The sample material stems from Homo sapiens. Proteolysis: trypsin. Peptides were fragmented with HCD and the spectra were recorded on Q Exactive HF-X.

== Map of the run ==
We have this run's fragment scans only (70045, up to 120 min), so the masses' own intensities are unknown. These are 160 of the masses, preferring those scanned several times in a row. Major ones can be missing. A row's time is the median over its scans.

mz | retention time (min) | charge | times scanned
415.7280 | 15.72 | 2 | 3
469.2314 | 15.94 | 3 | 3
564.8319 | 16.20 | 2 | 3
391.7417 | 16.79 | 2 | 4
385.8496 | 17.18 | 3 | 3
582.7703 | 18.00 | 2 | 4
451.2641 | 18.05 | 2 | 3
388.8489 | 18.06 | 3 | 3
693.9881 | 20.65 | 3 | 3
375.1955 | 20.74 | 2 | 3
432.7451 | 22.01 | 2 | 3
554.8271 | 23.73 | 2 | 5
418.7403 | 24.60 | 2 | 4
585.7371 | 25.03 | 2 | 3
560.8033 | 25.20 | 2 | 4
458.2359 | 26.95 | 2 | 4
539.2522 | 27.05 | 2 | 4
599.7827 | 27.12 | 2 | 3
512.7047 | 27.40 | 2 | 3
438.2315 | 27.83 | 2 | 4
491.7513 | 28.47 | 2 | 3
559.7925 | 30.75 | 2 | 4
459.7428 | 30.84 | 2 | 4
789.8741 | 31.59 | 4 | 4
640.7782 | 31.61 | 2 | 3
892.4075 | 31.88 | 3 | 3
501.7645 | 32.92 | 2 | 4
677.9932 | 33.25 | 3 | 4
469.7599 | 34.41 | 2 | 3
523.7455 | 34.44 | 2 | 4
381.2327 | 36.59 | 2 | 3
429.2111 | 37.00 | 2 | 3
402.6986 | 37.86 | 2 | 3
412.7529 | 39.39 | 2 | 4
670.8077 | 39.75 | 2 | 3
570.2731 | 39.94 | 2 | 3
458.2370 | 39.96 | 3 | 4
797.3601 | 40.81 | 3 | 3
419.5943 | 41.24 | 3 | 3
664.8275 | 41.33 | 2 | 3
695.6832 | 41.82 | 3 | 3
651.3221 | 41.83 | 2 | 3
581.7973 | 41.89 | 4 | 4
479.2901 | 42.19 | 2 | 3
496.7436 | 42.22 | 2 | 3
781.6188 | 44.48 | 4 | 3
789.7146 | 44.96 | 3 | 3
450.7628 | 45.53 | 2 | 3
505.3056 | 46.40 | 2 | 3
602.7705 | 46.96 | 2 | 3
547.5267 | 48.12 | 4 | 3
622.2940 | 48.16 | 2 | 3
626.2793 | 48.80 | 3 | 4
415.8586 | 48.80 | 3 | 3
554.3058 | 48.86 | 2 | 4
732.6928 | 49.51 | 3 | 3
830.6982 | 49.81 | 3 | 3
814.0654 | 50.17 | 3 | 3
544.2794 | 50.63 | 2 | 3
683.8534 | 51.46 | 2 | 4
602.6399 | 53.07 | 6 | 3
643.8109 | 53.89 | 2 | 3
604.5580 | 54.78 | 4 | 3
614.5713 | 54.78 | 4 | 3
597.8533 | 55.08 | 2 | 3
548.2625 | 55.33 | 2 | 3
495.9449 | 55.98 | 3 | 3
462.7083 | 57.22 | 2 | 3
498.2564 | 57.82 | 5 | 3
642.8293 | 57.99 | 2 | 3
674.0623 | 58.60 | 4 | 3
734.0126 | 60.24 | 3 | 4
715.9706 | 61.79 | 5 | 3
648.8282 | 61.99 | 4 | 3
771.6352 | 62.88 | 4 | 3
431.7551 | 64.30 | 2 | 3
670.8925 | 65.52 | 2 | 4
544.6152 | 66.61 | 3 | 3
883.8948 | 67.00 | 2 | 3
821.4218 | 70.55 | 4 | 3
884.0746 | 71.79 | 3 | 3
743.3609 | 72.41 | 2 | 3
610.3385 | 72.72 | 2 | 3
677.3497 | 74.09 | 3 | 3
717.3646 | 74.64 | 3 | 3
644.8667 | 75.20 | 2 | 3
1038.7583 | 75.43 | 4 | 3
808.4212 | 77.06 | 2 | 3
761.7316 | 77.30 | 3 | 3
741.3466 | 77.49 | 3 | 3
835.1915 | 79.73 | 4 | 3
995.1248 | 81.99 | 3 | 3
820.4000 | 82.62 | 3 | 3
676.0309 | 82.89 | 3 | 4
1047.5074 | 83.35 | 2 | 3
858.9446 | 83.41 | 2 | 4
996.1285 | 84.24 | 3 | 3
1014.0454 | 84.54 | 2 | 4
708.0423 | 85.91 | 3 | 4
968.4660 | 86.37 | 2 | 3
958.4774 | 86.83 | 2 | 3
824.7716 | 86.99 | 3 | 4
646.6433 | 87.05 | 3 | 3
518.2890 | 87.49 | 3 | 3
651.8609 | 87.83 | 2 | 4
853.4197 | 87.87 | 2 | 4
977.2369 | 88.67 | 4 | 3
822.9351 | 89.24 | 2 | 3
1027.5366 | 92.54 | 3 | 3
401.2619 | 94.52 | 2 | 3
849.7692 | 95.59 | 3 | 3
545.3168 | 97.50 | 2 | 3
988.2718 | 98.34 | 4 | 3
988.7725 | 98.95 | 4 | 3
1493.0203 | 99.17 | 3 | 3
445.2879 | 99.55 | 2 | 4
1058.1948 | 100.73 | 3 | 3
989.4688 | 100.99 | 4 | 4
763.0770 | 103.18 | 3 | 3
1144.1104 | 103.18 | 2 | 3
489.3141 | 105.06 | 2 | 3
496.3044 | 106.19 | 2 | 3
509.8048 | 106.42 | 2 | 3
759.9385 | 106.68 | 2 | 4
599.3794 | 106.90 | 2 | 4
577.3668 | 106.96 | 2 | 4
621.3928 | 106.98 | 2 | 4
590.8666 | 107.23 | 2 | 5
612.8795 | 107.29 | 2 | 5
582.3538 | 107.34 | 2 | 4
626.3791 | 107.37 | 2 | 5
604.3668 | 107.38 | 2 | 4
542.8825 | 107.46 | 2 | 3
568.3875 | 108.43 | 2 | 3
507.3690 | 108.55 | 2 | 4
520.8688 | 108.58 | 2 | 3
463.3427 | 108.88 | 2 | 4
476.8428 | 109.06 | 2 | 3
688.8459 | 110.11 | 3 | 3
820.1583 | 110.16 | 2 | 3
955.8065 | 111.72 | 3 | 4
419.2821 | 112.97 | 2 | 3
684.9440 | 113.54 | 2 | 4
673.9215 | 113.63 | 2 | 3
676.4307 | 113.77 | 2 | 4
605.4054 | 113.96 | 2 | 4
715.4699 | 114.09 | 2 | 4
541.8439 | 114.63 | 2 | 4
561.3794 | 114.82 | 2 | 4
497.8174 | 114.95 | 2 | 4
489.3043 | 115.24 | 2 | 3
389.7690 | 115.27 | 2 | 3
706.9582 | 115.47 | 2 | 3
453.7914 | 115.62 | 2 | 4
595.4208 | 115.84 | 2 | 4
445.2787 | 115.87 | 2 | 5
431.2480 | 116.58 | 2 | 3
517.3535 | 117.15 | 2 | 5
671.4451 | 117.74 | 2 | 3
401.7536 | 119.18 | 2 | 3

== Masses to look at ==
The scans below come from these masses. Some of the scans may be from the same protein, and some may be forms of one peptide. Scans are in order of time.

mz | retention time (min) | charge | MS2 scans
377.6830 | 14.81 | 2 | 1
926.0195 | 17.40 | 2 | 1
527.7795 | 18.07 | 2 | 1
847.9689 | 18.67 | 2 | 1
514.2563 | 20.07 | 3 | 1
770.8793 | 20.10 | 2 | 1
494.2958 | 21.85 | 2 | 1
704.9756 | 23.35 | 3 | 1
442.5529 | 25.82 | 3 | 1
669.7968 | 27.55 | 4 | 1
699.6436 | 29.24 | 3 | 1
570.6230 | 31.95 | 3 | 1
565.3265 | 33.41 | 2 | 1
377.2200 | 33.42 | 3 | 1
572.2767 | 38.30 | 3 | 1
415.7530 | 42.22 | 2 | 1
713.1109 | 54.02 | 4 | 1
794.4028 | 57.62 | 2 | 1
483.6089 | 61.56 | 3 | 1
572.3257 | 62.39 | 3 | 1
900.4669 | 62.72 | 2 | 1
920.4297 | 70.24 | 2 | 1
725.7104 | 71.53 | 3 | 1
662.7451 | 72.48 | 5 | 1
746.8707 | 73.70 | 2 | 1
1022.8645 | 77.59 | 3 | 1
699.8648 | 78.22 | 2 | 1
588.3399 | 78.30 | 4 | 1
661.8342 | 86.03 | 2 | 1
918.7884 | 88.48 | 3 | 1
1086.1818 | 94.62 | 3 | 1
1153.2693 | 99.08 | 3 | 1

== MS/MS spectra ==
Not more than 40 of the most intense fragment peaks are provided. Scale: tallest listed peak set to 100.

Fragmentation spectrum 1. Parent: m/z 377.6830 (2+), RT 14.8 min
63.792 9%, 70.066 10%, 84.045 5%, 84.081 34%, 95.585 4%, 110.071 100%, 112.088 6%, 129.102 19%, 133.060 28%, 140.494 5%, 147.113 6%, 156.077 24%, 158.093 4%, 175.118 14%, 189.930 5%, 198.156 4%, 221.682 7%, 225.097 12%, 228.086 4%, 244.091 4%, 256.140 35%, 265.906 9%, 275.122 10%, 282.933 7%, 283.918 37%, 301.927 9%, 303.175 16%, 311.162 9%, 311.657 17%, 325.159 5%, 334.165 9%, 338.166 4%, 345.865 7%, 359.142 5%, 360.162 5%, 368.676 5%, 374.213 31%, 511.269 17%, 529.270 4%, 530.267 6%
Top candidate: DQHAGAR
P(correct): 95%
Marked peaks: y1 (175.118), y3 (303.175), y4 (374.213), y5 (511.269), y5^2+ (256.140), b2 (244.091), y1-17 (158.093), y6-17^2+ (311.657), p-18^2+ (368.676), imm Q-17 (84.045), imm H (110.071), imm R-17 (112.088)

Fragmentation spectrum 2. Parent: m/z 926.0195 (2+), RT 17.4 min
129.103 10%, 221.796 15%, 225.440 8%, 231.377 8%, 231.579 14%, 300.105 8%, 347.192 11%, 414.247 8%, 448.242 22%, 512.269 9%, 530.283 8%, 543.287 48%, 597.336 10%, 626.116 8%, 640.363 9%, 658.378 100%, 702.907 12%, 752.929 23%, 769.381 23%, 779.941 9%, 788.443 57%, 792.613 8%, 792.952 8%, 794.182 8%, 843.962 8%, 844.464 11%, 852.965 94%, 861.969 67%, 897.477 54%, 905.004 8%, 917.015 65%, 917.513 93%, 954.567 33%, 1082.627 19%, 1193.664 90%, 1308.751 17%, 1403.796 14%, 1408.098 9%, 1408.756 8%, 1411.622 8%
Top candidate: REKEPEKPAKPLTAEK
P(correct): 99%
Marked peaks: y3 (347.192), y4 (448.242), y6 (658.378), y9 (954.567), y12 (1308.751), b3 (414.247), b4 (543.287), b6 (769.381), b7 (897.477), b10 (1193.664), b10^2+ (597.336), b12 (1403.796), b13^2+ (752.929), b14^2+ (788.443), b15^2+ (852.965), y1-18 (129.103), y6-18 (640.363), b14-17^2+ (779.941), b15-18^2+ (843.962), b15-17^2+ (844.464), p-18^2+ (917.015), p-17^2+ (917.513), internal PLTAE (512.269)

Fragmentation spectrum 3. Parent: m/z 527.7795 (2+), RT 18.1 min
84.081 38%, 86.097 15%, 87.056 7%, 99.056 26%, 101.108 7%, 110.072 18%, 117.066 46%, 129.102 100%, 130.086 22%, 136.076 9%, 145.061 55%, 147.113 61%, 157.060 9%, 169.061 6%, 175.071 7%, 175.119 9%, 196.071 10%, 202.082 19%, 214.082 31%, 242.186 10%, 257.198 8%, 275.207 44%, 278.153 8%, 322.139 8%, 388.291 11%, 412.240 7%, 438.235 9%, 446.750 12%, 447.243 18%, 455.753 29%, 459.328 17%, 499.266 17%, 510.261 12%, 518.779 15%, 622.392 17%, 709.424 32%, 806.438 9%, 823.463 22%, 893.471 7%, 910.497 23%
Top candidate: GSSNSYAIKK
P(correct): 99%
Marked peaks: y1 (147.113), y2 (275.207), y3 (388.291), y4 (459.328), y5 (622.392), y6 (709.424), y7 (823.463), y7^2+ (412.240), y8 (910.497), y8^2+ (455.753), y9^2+ (499.266), b2 (145.061), y1-18 (129.102), y1-17 (130.086), y2-18 (257.198), y7-17 (806.438), y8-17 (893.471), y8-18^2+ (446.750), y8-17^2+ (447.243), b3-18 (214.082), a2 (117.066), p-18^2+ (518.779), internal SS-18 (157.060), internal SS (175.071), internal SN (202.082), internal IK (242.186), internal SYA (322.139), imm K-17 (84.081), imm L/I (86.097), imm N (87.056), imm K (101.108), imm Y (136.076)

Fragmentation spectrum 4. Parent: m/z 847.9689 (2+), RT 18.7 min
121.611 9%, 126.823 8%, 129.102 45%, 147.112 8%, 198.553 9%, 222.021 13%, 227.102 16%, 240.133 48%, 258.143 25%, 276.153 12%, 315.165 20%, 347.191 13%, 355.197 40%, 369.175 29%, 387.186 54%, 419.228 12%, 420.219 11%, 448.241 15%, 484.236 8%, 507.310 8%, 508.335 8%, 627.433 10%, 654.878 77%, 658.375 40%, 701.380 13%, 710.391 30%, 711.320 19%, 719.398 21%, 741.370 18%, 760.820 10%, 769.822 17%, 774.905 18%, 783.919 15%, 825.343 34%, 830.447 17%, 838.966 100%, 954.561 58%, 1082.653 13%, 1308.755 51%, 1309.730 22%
Against scan 2, the neutral mass is about 156.10 Da lighter. The peaks in common include that scan's y3, y4, y6, y9 and y12. Shifted by that mass, divided by the ion's charge: that scan's b3 to 258.143 (b2 here), b4 to 387.186 (b3 here), b7 to 741.370 (b6 here), b14^2+ to 710.391 (b13^2+ here), b15^2+ to 774.905 (b14^2+ here).
Top candidate: EKEPEKPAKPLTAEK
P(correct): 99%
Marked peaks: y1 (147.112), y2 (276.153), y3 (347.191), y4 (448.241), y6 (658.375), y9 (954.561), y10 (1082.653), y12 (1308.755), y12^2+ (654.878), y13^2+ (719.398), b2 (258.143), b3 (387.186), b4 (484.236), b6 (741.370), b13^2+ (710.391), b14^2+ (774.905), y1-18 (129.102), b2-18 (240.133), b3-18 (369.175), b13-18^2+ (701.380), p-18^2+ (838.966), internal EP (227.102), internal KEP (355.197)

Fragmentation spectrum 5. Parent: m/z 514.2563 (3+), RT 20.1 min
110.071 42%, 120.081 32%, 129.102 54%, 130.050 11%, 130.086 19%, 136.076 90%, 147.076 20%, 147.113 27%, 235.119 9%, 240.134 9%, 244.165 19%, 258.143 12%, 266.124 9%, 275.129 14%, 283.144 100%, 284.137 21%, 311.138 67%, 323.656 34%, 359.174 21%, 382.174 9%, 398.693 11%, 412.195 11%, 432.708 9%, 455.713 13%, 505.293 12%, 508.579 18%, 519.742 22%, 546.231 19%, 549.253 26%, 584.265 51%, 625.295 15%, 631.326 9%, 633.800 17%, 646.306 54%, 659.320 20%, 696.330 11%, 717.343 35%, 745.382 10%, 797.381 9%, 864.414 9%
Top candidate: RMEELHNQEVQK
P(correct): 99%
Marked peaks: y1 (147.113), y6 (745.382), b4 (546.231), b5 (659.320), b6^2+ (398.693), b7^2+ (455.713), b8^2+ (519.742), b9^2+ (584.265), b10^2+ (633.800), y1-18 (129.102), y1-17 (130.086), y2-17 (258.143), b10-17^2+ (625.295), a5 (631.326), p-17^3+ (508.579), imm H (110.071)

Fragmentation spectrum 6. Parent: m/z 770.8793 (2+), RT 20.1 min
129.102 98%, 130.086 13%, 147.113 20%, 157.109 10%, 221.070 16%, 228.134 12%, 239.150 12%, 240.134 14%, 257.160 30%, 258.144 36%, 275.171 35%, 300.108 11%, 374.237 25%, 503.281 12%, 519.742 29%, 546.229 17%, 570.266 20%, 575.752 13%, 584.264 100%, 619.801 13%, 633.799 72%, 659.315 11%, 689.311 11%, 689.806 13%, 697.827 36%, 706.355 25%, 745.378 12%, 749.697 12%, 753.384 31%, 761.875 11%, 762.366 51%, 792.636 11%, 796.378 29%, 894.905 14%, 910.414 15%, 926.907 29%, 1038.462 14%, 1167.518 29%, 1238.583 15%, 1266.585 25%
The same neutral mass as scan 5, at another charge and at about the same time. Recurring here: that scan's b4, b5, b8^2+, b9^2+, b10^2+, y1 and y6.
Top candidate: RMEELHNQEVQK
P(correct): 99%
Marked peaks: y1 (147.113), y2 (275.171), y3 (374.237), y4 (503.281), y6 (745.378), b4 (546.229), b5 (659.315), b6 (796.378), b7 (910.414), b8 (1038.462), b8^2+ (519.742), b9 (1167.518), b9^2+ (584.264), b10 (1266.585), b10^2+ (633.799), b11^2+ (697.827), y1-18 (129.102), y1-17 (130.086), y2-18 (257.160), y2-17 (258.144), b9-17^2+ (575.752), b11-17^2+ (689.311), a10 (1238.583), p-18^2+ (761.875), p-17^2+ (762.366), internal VQ (228.134)

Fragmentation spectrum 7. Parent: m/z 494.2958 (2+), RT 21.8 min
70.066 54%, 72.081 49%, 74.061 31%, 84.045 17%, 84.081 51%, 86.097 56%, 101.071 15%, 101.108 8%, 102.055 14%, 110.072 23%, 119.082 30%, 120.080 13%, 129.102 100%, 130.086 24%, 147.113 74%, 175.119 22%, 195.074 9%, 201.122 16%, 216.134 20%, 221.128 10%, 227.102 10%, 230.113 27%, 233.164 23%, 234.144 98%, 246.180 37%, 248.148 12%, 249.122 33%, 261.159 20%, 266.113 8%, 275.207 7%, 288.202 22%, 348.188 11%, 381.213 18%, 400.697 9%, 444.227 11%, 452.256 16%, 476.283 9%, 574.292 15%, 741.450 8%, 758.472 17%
Top candidate: TQQLELKK
P(correct): 90%
Marked peaks: y1 (147.113), y2 (275.207), y6 (758.472), b2 (230.113), y1-18 (129.102), y1-17 (130.086), y6-17 (741.450), a1 (74.061), imm E-18 (84.045), imm K-17 (84.081), imm L/I (86.097), imm Q (101.071), imm K (101.108), imm E (102.055)

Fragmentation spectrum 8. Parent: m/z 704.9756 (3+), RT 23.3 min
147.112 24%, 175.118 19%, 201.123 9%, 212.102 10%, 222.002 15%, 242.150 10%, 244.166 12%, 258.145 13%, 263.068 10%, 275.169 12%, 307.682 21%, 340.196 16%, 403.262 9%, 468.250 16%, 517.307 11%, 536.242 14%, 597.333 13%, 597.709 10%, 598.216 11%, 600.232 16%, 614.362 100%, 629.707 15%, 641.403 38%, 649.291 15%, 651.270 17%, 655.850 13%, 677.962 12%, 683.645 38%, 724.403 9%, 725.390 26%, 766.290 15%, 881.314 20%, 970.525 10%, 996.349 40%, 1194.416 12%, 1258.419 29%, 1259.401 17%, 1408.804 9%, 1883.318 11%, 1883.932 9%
Top candidate: RSYEDDDDM[Oxidation]DLQPNKQK
P(correct): 99%
Marked peaks: y1 (147.112), y2 (275.169), y3 (403.262), y4 (517.307), y5 (614.362), y5^2+ (307.682), y8 (970.525), b4 (536.242), b5 (651.270), b6 (766.290), b7 (881.314), b8 (996.349), b10 (1258.419), b10^2+ (629.707), y2-17 (258.145), y5-17 (597.333), y6-17 (725.390), b10-64 (1194.416), internal PN (212.102), internal LQ (242.150), internal DM[Oxidation] (263.068), internal PNK (340.196), internal QPNK (468.250)

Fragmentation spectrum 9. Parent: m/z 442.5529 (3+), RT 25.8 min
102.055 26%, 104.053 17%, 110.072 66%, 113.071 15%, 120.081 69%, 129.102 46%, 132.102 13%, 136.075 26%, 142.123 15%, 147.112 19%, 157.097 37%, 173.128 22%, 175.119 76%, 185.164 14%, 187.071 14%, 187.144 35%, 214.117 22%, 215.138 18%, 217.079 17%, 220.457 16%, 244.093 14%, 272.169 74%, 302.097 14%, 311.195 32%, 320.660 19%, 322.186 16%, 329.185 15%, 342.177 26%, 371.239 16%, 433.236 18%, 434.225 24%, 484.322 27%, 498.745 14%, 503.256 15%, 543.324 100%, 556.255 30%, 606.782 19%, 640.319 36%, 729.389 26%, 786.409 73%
Top candidate: LTDEGAVHVNDR
P(correct): 99%
Marked peaks: y1 (175.119), y4 (503.256), y5 (640.319), y5^2+ (320.660), y8^2+ (434.225), y9^2+ (498.745), y10^2+ (556.255), y11^2+ (606.782), b2 (215.138), a2 (187.144), internal DEG (302.097), imm E (102.055), imm H (110.072)

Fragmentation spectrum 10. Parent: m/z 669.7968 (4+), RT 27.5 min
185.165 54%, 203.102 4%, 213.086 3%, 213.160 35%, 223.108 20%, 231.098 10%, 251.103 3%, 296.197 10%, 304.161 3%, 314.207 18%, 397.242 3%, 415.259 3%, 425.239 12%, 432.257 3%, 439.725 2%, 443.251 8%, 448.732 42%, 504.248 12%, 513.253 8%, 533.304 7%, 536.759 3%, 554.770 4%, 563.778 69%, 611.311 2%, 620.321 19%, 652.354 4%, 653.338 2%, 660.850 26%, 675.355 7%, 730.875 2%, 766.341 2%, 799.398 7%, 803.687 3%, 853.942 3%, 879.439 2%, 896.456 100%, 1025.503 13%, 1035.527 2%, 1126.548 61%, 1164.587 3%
Top candidate: SYEDDDDMDLQPNKQKDQHAGAR
P(correct): 60%
Marked peaks: y12^2+ (675.355), y20^3+ (766.341), b2 (251.103), y13-17^2+ (730.875), a2 (223.108)

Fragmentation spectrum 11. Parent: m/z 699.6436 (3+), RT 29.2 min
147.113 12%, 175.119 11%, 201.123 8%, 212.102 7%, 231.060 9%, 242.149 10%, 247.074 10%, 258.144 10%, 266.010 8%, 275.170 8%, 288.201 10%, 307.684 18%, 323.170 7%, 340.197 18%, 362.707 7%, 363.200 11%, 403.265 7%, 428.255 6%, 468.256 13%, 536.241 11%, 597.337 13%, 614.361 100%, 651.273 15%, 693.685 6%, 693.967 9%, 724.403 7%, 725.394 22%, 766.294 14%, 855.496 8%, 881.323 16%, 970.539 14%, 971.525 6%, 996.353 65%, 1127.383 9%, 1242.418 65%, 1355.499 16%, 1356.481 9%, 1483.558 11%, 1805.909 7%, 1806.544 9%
Against scan 8, this peptide measures about 16.00 Da lighter. The peaks in common include scan 8's b7, b8, y1, y2, y3, y5, y5^2+ and y8. Shifted by that mass: that scan's b10 to 1242.418.
Top candidate: RSYEDDDDMDLQPNKQK
P(correct): 99%
Marked peaks: y1 (147.113), y2 (275.170), y3 (403.265), y5 (614.361), y5^2+ (307.684), y7 (855.496), y7^2+ (428.255), y8 (970.539), b4 (536.241), b5 (651.273), b6 (766.294), b7 (881.323), b8 (996.353), b9 (1127.383), b10 (1242.418), b11 (1355.499), b12 (1483.558), y2-17 (258.144), y5-17 (597.337), y6-17 (725.394), y6-17^2+ (363.200), p-17^3+ (693.967), internal PN (212.102), internal DD (231.060), internal LQ (242.149), internal DM (247.074), internal PNK (340.197), internal QPNK (468.256)

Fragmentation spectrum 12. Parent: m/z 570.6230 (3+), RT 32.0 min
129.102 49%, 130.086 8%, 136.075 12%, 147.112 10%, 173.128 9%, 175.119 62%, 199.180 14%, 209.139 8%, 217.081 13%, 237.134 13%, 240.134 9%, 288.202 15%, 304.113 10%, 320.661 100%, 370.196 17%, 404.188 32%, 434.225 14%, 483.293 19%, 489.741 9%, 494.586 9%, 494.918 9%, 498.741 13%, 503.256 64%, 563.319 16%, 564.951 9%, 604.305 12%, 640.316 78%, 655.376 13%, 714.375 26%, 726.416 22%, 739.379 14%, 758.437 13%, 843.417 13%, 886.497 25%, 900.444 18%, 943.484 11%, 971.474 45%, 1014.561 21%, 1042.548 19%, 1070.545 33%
Compared with scan 9, this peptide measures about 384.21 Da heavier. The peaks in common include that scan's y1, y4, y5, y5^2+, y8^2+ and y9^2+.
Top candidate: IDRLTDEGAVHVNDR
P(correct): 99%
Marked peaks: y1 (175.119), y3 (404.188), y4 (503.256), y5 (640.316), y5^2+ (320.661), y6 (739.379), y6^2+ (370.196), y8^2+ (434.225), y9^2+ (498.741), y13^3+ (494.586), b6 (714.375), b7 (843.417), b8 (900.444), b9 (971.474), b10 (1070.545), b11^2+ (604.305), y9-18^2+ (489.741), a9 (943.484), a10 (1042.548), p-17^3+ (564.951), internal VH-28 (209.139), internal TD (217.081), internal VH (237.134), y13^3+ 13C (494.918)

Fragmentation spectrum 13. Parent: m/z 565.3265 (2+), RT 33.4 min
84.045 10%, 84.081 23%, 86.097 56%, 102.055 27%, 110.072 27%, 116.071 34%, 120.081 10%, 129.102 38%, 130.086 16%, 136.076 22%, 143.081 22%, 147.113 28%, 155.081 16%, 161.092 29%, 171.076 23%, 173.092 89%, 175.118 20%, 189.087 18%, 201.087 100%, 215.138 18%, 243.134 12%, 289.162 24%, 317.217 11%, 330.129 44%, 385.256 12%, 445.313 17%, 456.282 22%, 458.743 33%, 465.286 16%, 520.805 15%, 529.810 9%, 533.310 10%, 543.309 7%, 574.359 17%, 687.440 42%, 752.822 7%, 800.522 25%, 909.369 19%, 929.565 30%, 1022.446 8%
Top candidate: AEEILEKGLK
P(correct): 99%
Marked peaks: y1 (147.113), y3 (317.217), y4 (445.313), y5 (574.359), y6 (687.440), y7 (800.522), y8 (929.565), y8^2+ (465.286), y9^2+ (529.810), b2 (201.087), b3 (330.129), y1-18 (129.102), y1-17 (130.086), y8-18^2+ (456.282), y9-18^2+ (520.805), a2 (173.092), internal EI-28 (215.138), internal EI (243.134), imm E-18 (84.045), imm K-17 (84.081), imm L/I (86.097), imm E (102.055)

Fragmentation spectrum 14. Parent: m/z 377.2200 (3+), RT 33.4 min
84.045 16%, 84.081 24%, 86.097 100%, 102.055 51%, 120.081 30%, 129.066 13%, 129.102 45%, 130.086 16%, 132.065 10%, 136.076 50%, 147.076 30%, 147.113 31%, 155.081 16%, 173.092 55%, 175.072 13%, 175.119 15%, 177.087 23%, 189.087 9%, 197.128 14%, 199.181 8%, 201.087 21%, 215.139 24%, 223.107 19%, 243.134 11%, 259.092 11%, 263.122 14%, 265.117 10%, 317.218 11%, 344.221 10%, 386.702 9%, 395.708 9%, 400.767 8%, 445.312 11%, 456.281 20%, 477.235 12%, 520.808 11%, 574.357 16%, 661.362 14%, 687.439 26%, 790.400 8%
Same neutral mass as scan 13, at another charge and at about the same time. Recurring here: scan 13's b2, y1, y3, y4, y5 and y6.
Top candidate: AEEILEKGLK
P(correct): 99%
Marked peaks: y1 (147.113), y3 (317.218), y4 (445.312), y5 (574.357), y6 (687.439), y6^2+ (344.221), y7^2+ (400.767), b2 (201.087), y1-18 (129.102), y1-17 (130.086), y8-18^2+ (456.281), a2 (173.092), imm E-18 (84.045), imm K-17 (84.081), imm L/I (86.097), imm E (102.055)

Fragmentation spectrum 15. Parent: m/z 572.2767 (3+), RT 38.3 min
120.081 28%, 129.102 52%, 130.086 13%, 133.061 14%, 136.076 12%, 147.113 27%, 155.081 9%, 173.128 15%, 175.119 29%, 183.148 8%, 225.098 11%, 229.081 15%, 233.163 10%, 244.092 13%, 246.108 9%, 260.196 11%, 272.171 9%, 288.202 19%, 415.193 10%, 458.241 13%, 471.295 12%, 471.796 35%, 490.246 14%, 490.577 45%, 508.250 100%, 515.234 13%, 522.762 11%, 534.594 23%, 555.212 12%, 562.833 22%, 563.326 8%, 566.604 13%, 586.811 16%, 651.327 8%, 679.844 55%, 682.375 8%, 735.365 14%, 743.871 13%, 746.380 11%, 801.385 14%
Top candidate: [Acetyl]-ADQGEKENPMRELR
P(correct): 99%
Marked peaks: y1 (175.119), y2 (288.202), y7^2+ (458.241), y8^2+ (522.762), y9^2+ (586.811), y10^2+ (651.327), y11^2+ (679.844), y12^2+ (743.871), y13^2+ (801.385), y13^3+ (534.594), b2 (229.081), y12-17^2+ (735.365), p-17^3+ (566.604)

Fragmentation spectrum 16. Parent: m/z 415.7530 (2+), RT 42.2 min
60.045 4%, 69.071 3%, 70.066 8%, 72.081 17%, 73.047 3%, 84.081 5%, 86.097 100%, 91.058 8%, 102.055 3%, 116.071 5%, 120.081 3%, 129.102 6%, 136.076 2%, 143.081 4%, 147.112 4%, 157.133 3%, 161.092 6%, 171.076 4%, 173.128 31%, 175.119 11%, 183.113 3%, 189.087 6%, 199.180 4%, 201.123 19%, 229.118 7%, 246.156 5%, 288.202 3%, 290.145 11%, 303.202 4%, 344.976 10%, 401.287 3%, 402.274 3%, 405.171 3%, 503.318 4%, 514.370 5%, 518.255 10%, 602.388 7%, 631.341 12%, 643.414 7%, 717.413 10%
Top candidate: IDVTVGVK
P(correct): 99%
Marked peaks: y1 (147.112), y3 (303.202), y4 (402.274), y5 (503.318), y6 (602.388), y7 (717.413), b2 (229.118), y1-18 (129.102), a2 (201.123), imm V (72.081), imm K-17 (84.081), imm L/I (86.097)

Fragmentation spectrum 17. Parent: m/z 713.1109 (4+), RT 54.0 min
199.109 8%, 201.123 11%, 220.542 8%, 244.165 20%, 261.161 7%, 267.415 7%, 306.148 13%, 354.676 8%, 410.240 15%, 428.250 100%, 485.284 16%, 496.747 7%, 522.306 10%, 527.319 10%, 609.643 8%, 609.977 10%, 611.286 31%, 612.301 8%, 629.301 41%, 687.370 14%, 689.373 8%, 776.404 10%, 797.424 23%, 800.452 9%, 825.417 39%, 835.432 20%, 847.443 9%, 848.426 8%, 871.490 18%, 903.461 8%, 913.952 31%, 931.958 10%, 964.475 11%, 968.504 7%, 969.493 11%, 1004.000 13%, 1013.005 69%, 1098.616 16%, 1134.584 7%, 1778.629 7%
Top candidate: RGEAAGSPVPTPPRSPAQEEPTDFLSR
P(correct): 90%
Marked peaks: y4 (522.306), y7 (835.432), y8 (964.475), y10^2+ (611.286), y16^2+ (913.952), y16^3+ (609.643), y18^2+ (1013.005), b7 (629.301), b9 (825.417), b14^2+ (687.370), y18-18^2+ (1004.000), b7-18^2+ (306.148), b8-18^2+ (354.676), a9 (797.424), internal PT (199.109), internal LS (201.123), internal FL (261.161), y16^3+ 13C (609.977)

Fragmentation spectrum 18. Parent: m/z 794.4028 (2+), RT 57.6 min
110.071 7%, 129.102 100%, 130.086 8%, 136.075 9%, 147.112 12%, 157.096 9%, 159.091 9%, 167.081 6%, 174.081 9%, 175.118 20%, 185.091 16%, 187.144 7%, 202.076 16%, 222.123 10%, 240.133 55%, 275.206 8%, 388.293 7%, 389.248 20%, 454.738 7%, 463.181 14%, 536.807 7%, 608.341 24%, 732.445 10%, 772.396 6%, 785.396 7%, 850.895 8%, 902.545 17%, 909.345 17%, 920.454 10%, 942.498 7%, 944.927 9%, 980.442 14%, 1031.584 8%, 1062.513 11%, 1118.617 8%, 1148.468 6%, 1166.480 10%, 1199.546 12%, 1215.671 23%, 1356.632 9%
Top candidate: [Acetyl]-AGSEELGLREDTLR
P(correct): 60%
Marked peaks: y1 (175.118), y3 (389.248), y9^2+ (536.807), b11 (1199.546), y6-17 (772.396), y8-17 (942.498), p-18^2+ (785.396)
Likely co-fragmented peptide: EKPSYDTETDPSEGLMNVLKK, charge 3, m/z 794.38; its peaks: y1 (147.112), y2 (275.206), y3 (388.293), y6 (732.445), y8 (902.545), y10 (1118.617), b10 (1166.480), y11 (1215.671)

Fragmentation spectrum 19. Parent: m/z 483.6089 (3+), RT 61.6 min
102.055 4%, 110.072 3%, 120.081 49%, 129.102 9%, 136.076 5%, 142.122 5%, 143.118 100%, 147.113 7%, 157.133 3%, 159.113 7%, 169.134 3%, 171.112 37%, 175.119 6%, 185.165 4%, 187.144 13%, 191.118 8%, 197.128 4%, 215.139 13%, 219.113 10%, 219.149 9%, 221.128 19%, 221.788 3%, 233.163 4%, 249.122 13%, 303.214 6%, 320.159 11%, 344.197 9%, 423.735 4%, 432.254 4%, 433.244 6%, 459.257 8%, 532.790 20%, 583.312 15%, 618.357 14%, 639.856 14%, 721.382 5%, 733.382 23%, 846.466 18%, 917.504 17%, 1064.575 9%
Top candidate: AVLTFALDSVERK
P(correct): 99%
Marked peaks: y1 (147.113), y2 (303.214), y3 (432.254), y5 (618.357), y6 (733.382), y7 (846.466), y7^2+ (423.735), y8 (917.504), y8^2+ (459.257), y9 (1064.575), y9^2+ (532.790), y10^2+ (583.312), y11^2+ (639.856), b2 (171.112), y1-18 (129.102), a2 (143.118), internal LT-28 (187.144), internal FA-28 (191.118), internal LT-18 (197.128), internal LT (215.139), internal FA (219.113), internal TF-28 (221.128), internal TF (249.122), internal TFA (320.159), internal LTFA (433.244), imm E (102.055), imm F (120.081)

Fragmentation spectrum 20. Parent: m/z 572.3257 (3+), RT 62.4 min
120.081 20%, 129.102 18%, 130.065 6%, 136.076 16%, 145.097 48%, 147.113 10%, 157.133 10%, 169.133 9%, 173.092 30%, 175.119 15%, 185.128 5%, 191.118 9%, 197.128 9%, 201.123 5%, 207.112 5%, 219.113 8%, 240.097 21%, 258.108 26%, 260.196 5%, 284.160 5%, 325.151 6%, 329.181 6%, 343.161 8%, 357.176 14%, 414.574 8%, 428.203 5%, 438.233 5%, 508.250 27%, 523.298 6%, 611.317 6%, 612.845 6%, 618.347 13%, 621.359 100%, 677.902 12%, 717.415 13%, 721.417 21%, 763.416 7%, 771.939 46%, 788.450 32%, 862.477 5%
Top candidate: TATSLPVVNFGSPLRR
P(correct): 90%
Marked peaks: y1 (175.119), y9^2+ (523.298), y11^2+ (621.359), y12^2+ (677.902), y13^2+ (721.417), y14^2+ (771.939), b2 (173.092), y11-17^2+ (612.845), b4-18 (343.161), a2 (145.097), internal PV-28 (169.133), internal PV (197.128), internal SL (201.123), imm F (120.081)

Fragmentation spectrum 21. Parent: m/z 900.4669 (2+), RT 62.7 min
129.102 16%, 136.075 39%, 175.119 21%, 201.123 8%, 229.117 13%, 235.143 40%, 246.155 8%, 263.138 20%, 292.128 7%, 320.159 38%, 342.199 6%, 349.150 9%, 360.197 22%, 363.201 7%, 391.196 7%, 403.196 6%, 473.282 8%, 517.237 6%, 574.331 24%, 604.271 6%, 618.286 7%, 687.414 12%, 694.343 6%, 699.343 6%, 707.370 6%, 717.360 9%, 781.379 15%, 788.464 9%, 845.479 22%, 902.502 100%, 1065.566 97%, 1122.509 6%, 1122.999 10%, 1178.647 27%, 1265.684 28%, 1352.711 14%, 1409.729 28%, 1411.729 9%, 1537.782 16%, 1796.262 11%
Top candidate: VYGAGSSLYGGTITINAR
P(correct): 99%
Marked peaks: y1 (175.119), y2 (246.155), y3 (360.197), y4 (473.282), y5 (574.331), y6 (687.414), y7 (788.464), y8 (845.479), y9 (902.502), y10 (1065.566), y11 (1178.647), y12 (1265.684), y13 (1352.711), y14 (1409.729), y16 (1537.782), b2 (263.138), b3 (320.159), b4 (391.196), b6-18 (517.237), b7-18 (604.271), b8-18 (717.360), a2 (235.143), a4 (363.201), internal SL (201.123), internal YGA (292.128), internal YGAG (349.150), imm Y (136.075)

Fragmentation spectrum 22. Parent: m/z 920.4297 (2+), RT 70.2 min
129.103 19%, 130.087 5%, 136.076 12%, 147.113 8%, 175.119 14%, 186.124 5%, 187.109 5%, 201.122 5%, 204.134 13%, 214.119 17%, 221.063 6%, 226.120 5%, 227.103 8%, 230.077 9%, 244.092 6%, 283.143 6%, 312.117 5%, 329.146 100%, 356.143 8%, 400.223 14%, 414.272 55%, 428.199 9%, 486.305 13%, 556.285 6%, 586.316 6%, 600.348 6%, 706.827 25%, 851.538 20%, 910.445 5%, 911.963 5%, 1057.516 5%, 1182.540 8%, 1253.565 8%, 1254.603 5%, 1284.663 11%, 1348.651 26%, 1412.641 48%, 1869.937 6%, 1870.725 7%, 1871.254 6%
Top candidate: VNDVPEEFM[Oxidation]YNPLTR
P(correct): 99%
Marked peaks: y1 (175.119), y4 (486.305), y5 (600.348), y7 (910.445), y8 (1057.516), y11 (1412.641), y11^2+ (706.827), b2 (214.119), b3 (329.146), y11-64 (1348.651), b3-17 (312.117), a2 (186.124), internal PE (227.103), internal ND (230.077), internal PEE (356.143), imm Y (136.076)

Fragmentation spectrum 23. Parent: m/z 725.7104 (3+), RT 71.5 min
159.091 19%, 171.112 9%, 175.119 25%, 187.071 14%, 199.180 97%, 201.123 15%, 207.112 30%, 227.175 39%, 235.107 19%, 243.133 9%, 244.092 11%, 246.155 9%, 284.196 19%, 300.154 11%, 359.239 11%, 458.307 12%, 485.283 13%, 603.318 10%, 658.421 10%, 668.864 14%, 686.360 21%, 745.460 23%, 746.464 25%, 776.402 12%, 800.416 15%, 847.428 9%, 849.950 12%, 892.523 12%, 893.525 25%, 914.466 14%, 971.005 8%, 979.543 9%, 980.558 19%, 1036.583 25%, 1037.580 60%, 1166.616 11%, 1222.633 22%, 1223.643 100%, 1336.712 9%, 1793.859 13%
Top candidate: SFLEVLDGKIDDLHDFRR
P(correct): 90%
Marked peaks: y1 (175.119), y11^2+ (686.360), y13^2+ (800.416), y14^2+ (849.950), y15^2+ (914.466), y16^2+ (971.005), b2 (235.107), a2 (207.112)
Likely co-fragmented peptide: ILGEGSFSTVVLAR, charge 2, m/z 724.91; its peaks: b2 (227.175), y2 (246.155), b3 (284.196), y3 (359.239), y4 (458.307), y6 (658.421), y7 (745.460), y8 (892.523), y10 (1036.583), y12 (1222.633)

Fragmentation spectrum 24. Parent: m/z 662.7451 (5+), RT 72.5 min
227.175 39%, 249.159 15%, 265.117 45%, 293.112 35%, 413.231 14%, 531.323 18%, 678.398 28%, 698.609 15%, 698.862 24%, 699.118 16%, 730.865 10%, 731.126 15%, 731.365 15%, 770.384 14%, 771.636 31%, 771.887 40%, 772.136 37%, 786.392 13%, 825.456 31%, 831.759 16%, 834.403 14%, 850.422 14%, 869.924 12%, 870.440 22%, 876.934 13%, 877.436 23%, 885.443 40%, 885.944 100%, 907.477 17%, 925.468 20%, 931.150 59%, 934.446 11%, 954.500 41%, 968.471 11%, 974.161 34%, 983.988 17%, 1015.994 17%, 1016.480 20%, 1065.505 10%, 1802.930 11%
Top candidate: LLYEANLPENFRRPQTDQAVEFFIRDK
P(correct): 90%
Marked peaks: y4 (531.323), y5 (678.398), y6 (825.456), y6^2+ (413.231), y7 (954.500), y15^2+ (925.468), y20^3+ (831.759), y22^3+ (907.477), y23^3+ (931.150), y24^3+ (974.161), b2 (227.175)

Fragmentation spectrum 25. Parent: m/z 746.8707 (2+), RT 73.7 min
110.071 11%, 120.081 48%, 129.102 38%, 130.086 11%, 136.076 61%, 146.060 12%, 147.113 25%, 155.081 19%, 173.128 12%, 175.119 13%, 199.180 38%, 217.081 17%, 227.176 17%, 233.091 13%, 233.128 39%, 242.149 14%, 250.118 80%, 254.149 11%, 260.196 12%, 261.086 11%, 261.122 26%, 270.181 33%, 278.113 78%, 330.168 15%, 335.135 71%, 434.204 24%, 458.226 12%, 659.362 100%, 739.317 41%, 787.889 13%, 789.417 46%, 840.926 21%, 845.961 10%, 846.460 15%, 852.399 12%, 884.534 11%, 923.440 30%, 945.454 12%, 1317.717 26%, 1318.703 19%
Top candidate: VTMADRAAAERACK
P(correct): 60%
Marked peaks: y1 (147.113), y2 (250.118), y1-18 (129.102), y1-17 (130.086), y2-17 (233.091), a2 (173.128)

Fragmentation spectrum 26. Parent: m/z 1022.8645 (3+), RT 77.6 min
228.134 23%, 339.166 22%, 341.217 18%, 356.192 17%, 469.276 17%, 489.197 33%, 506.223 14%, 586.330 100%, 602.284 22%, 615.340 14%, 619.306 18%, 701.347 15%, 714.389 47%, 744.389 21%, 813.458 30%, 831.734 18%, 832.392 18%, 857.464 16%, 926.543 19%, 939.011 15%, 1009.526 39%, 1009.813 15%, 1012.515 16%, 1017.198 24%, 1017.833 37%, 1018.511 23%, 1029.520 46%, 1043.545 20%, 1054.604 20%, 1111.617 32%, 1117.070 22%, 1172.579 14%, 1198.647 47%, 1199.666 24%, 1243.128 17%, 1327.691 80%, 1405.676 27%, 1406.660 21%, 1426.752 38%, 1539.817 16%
Top candidate: LLYEANLPENFRRPQTDQAVEFFIR
P(correct): 60%
Marked peaks: y5^2+ (356.192), y16^2+ (1012.515), b9 (1043.545), b14^2+ (857.464), b17^2+ (1029.520), b21^2+ (1243.128), y18-17^2+ (1117.070), p-17^3+ (1017.198)

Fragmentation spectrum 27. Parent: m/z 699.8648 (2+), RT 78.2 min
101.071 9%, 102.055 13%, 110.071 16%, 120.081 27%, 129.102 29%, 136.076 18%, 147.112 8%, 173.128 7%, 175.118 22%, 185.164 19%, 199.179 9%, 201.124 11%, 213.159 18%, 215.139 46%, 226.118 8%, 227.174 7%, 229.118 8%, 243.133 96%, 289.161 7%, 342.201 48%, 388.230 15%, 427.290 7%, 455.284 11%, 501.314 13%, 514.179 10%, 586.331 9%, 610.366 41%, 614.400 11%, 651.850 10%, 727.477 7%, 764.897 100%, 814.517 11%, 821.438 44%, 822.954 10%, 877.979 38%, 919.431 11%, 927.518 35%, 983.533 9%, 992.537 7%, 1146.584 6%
Top candidate: [Gln->pyro-Glu]-QATDDASLLIVNR
P(correct): 90%
Marked peaks: y1 (175.118), y2 (289.161), y3 (388.230), y4 (501.314), y5 (614.400), y6 (727.477), y7 (814.517), b5 (514.179), imm Q (101.071)
Likely co-fragmented peptide: LEVIIPERYPFEPPQIR, charge 3, m/z 699.39; its peaks: b2 (243.133), b3 (342.201), b4 (455.284), y5 (610.366), y8 (983.533)

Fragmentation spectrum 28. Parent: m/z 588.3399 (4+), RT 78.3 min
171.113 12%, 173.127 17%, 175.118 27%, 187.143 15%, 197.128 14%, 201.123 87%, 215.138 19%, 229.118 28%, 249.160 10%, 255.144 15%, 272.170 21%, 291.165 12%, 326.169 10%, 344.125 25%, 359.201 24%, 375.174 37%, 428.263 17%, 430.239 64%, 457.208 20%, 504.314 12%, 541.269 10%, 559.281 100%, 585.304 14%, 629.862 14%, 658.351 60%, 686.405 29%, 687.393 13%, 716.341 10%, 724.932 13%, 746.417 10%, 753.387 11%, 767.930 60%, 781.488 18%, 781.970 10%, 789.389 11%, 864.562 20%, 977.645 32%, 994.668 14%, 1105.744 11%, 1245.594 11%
Top candidate: ITALRVPILKPMDLMVEASPR
P(correct): 99%
Marked peaks: y1 (175.118), y2 (272.170), y3 (359.201), y4 (430.239), y5 (559.281), y6 (658.351), y7 (789.389), y11 (1245.594), y20^3+ (746.417), b2 (215.138), b8 (864.562), b9 (977.645), b10 (1105.744), b13^2+ (724.932), y2-17 (255.144), y5-18 (541.269), b2-18 (197.128), a2 (187.143), internal DL-28 (201.123), internal DL (229.118), internal PMD (344.125), internal PMDL (457.208)

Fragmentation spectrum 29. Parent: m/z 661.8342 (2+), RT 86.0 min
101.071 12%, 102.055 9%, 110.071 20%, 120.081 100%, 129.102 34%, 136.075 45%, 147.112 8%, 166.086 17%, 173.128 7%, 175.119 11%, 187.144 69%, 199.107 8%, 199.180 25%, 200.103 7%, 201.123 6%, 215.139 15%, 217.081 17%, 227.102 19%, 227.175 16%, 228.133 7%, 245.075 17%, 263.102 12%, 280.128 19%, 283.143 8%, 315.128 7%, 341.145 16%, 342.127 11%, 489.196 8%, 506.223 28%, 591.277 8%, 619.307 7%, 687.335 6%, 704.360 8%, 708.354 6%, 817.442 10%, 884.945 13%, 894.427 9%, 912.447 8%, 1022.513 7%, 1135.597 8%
Top candidate: LLYEANLPENF
P(correct): 99%
Marked peaks: y1 (166.086), y2 (280.128), y4 (506.223), y5 (619.307), b2 (227.175), b6 (704.360), b7 (817.442), y2-17 (263.102), y4-17 (489.196), b6-17 (687.335), a2 (199.180), internal PE-28 (199.107), internal PE (227.102), internal NL (228.133), internal EAN (315.128), internal PEN (341.145), imm E (102.055), imm F (120.081), imm Y (136.075)

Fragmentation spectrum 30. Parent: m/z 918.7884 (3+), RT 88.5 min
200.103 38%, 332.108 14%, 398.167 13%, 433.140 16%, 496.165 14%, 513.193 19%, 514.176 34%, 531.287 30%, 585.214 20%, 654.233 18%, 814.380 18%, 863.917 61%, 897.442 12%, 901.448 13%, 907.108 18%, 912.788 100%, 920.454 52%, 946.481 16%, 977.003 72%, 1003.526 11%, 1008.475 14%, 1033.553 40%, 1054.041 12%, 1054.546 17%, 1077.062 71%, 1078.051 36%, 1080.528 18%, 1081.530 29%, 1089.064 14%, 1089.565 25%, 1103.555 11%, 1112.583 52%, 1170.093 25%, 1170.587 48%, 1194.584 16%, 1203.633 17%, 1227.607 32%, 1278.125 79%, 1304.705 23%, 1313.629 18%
Top candidate: QATDDASLLIVNRYWSQFDENIR
P(correct): 99%
Marked peaks: y4 (531.287), y8 (1008.475), y12^2+ (814.380), y13^2+ (863.917), y14^2+ (920.454), y15^2+ (977.003), y16^2+ (1033.553), y17^2+ (1077.062), y18^2+ (1112.583), y19^2+ (1170.093), y20^2+ (1227.607), y21^2+ (1278.125), b2 (200.103), b4-18 (398.167), b5-18 (513.193), b5-17 (514.176), b6-17 (585.214), b9-18 (897.442), p-18^3+ (912.788), internal TDD (332.108), y19^2+ 13C (1170.587)

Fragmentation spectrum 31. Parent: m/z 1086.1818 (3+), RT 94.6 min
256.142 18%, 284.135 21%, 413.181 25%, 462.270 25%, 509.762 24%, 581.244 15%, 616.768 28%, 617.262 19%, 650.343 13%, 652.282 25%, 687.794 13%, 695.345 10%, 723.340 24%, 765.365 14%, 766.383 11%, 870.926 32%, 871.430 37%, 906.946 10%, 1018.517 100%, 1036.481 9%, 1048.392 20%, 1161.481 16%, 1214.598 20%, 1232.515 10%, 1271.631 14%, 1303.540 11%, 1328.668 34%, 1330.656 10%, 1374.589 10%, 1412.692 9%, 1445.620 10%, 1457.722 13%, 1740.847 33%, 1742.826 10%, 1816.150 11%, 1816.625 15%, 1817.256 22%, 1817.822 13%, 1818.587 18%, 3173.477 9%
Top candidate: AASGEDSTEEALAAAAAPWEGGPVPGVDTSPFAK
P(correct): 90%
Marked peaks: y4 (462.270), y6 (650.343), y7 (765.365), y10 (1018.517), y10^2+ (509.762), y13 (1271.631), y14 (1328.668), y15 (1457.722), y17 (1740.847), y17^2+ (870.926), b11 (1048.392), b12 (1161.481), b13 (1232.515), b14 (1303.540), b15 (1374.589), b16 (1445.620), internal PW-28 (256.142), internal PW (284.135), internal PWE (413.181), y17^2+ 13C (871.430)

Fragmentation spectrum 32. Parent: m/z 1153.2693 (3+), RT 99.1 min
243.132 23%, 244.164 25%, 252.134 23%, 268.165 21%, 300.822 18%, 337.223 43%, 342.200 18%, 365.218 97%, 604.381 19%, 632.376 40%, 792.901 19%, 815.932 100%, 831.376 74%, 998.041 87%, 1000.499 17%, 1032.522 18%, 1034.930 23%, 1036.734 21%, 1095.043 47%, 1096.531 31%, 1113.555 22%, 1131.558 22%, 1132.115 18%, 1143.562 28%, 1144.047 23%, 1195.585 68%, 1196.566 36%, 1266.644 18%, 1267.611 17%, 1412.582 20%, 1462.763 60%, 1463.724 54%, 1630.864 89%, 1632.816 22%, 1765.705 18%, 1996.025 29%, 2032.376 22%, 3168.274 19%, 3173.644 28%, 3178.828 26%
Top candidate: unassigned

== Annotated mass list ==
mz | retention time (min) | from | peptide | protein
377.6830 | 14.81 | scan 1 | DQHAGAR | MCMBP
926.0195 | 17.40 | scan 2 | REKEPEKPAKPLTAEK | SMAP1
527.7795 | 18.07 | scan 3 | GSSNSYAIKK | RPS5
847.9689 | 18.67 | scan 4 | EKEPEKPAKPLTAEK | SMAP1
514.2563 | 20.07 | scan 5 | RMEELHNQEVQK | NONO
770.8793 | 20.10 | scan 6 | RMEELHNQEVQK | NONO
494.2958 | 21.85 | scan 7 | TQQLELKK | MAP7D2
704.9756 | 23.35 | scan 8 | RSYEDDDDM[Oxidation]DLQPNKQK | MCMBP
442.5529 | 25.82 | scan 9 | LTDEGAVHVNDR | SEC24B
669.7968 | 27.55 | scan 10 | SYEDDDDMDLQPNKQKDQHAGAR (uncertain) | MCMBP, if the peptide is right
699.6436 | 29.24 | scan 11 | RSYEDDDDMDLQPNKQK | MCMBP
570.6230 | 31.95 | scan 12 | IDRLTDEGAVHVNDR | SEC24B
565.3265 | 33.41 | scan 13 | AEEILEKGLK | RPL11
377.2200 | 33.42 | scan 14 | AEEILEKGLK | RPL11
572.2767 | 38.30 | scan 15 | [Acetyl]-ADQGEKENPMRELR | a variant or close relative of RPL11
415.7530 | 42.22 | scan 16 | IDVTVGVK | DNA2
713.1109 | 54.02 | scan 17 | RGEAAGSPVPTPPRSPAQEEPTDFLSR | BCL2L12
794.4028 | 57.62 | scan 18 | [Acetyl]-AGSEELGLREDTLR (uncertain) | BCL2L12, if the peptide is right
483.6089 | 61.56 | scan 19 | AVLTFALDSVERK | EXOSC5
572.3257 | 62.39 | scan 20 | TATSLPVVNFGSPLRR | MAP7D2
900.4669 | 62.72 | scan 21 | VYGAGSSLYGGTITINAR | RNF20
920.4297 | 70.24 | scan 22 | VNDVPEEFM[Oxidation]YNPLTR | SEC24B
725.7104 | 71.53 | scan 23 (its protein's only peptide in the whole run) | SFLEVLDGKIDDLHDFRR | HOMER2 (rests on one peptide)
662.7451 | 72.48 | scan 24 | LLYEANLPENFRRPQTDQAVEFFIRDK | SMAP1
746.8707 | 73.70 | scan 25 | VTMADRAAAERACK (uncertain) | RBM38 (or a close relative), if the peptide is right
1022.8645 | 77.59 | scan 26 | LLYEANLPENFRRPQTDQAVEFFIR (uncertain) | SMAP1, if the peptide is right
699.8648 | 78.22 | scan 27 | [Gln->pyro-Glu]-QATDDASLLIVNR | RNF20
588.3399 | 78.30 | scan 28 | ITALRVPILKPMDLMVEASPR | PPP2R2D
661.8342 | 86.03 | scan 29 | LLYEANLPENF | SMAP1
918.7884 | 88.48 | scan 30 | QATDDASLLIVNRYWSQFDENIR | RNF20
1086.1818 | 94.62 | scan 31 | AASGEDSTEEALAAAAAPWEGGPVPGVDTSPFAK | WASHC2C
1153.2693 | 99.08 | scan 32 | unknown | -

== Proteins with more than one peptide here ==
- Scans 1, 8 and 11: 2 peptides of Mini-chromosome maintenance complex-binding protein (MCMBP, Q9BTE3). These scans cover residues 166-189 of its 642 residues. Scan 10 may belong here too.
- Scans 2, 4, 24 and 29: 4 peptides of Stromal membrane-associated protein 1 (SMAP1, Q8IYB5). These scans cover residues 96-122 and 177-192 of its 467 residues. Scan 26 may belong here too.
- Scans 7 and 20: 2 peptides of MAP7 domain-containing protein 2 (MAP7D2, Q96T17). These scans cover residues 138-145 and 262-277 of its 732 residues.
- Scans 9, 12 and 22: 3 peptides of Protein transport protein Sec24B (SEC24B, O95487). These scans cover residues 632-646 and 1124-1138 of its 1268 residues.
- Scans 13, 14 and 15: 2 peptides of Large ribosomal subunit protein uL5 (RPL11, P62913) or of its close relatives.
- Scans 21, 27 and 30: 3 peptides of E3 ubiquitin-protein ligase BRE1A (RNF20, Q5VTR2). These scans cover residues 83-105 and 306-323 of its 975 residues.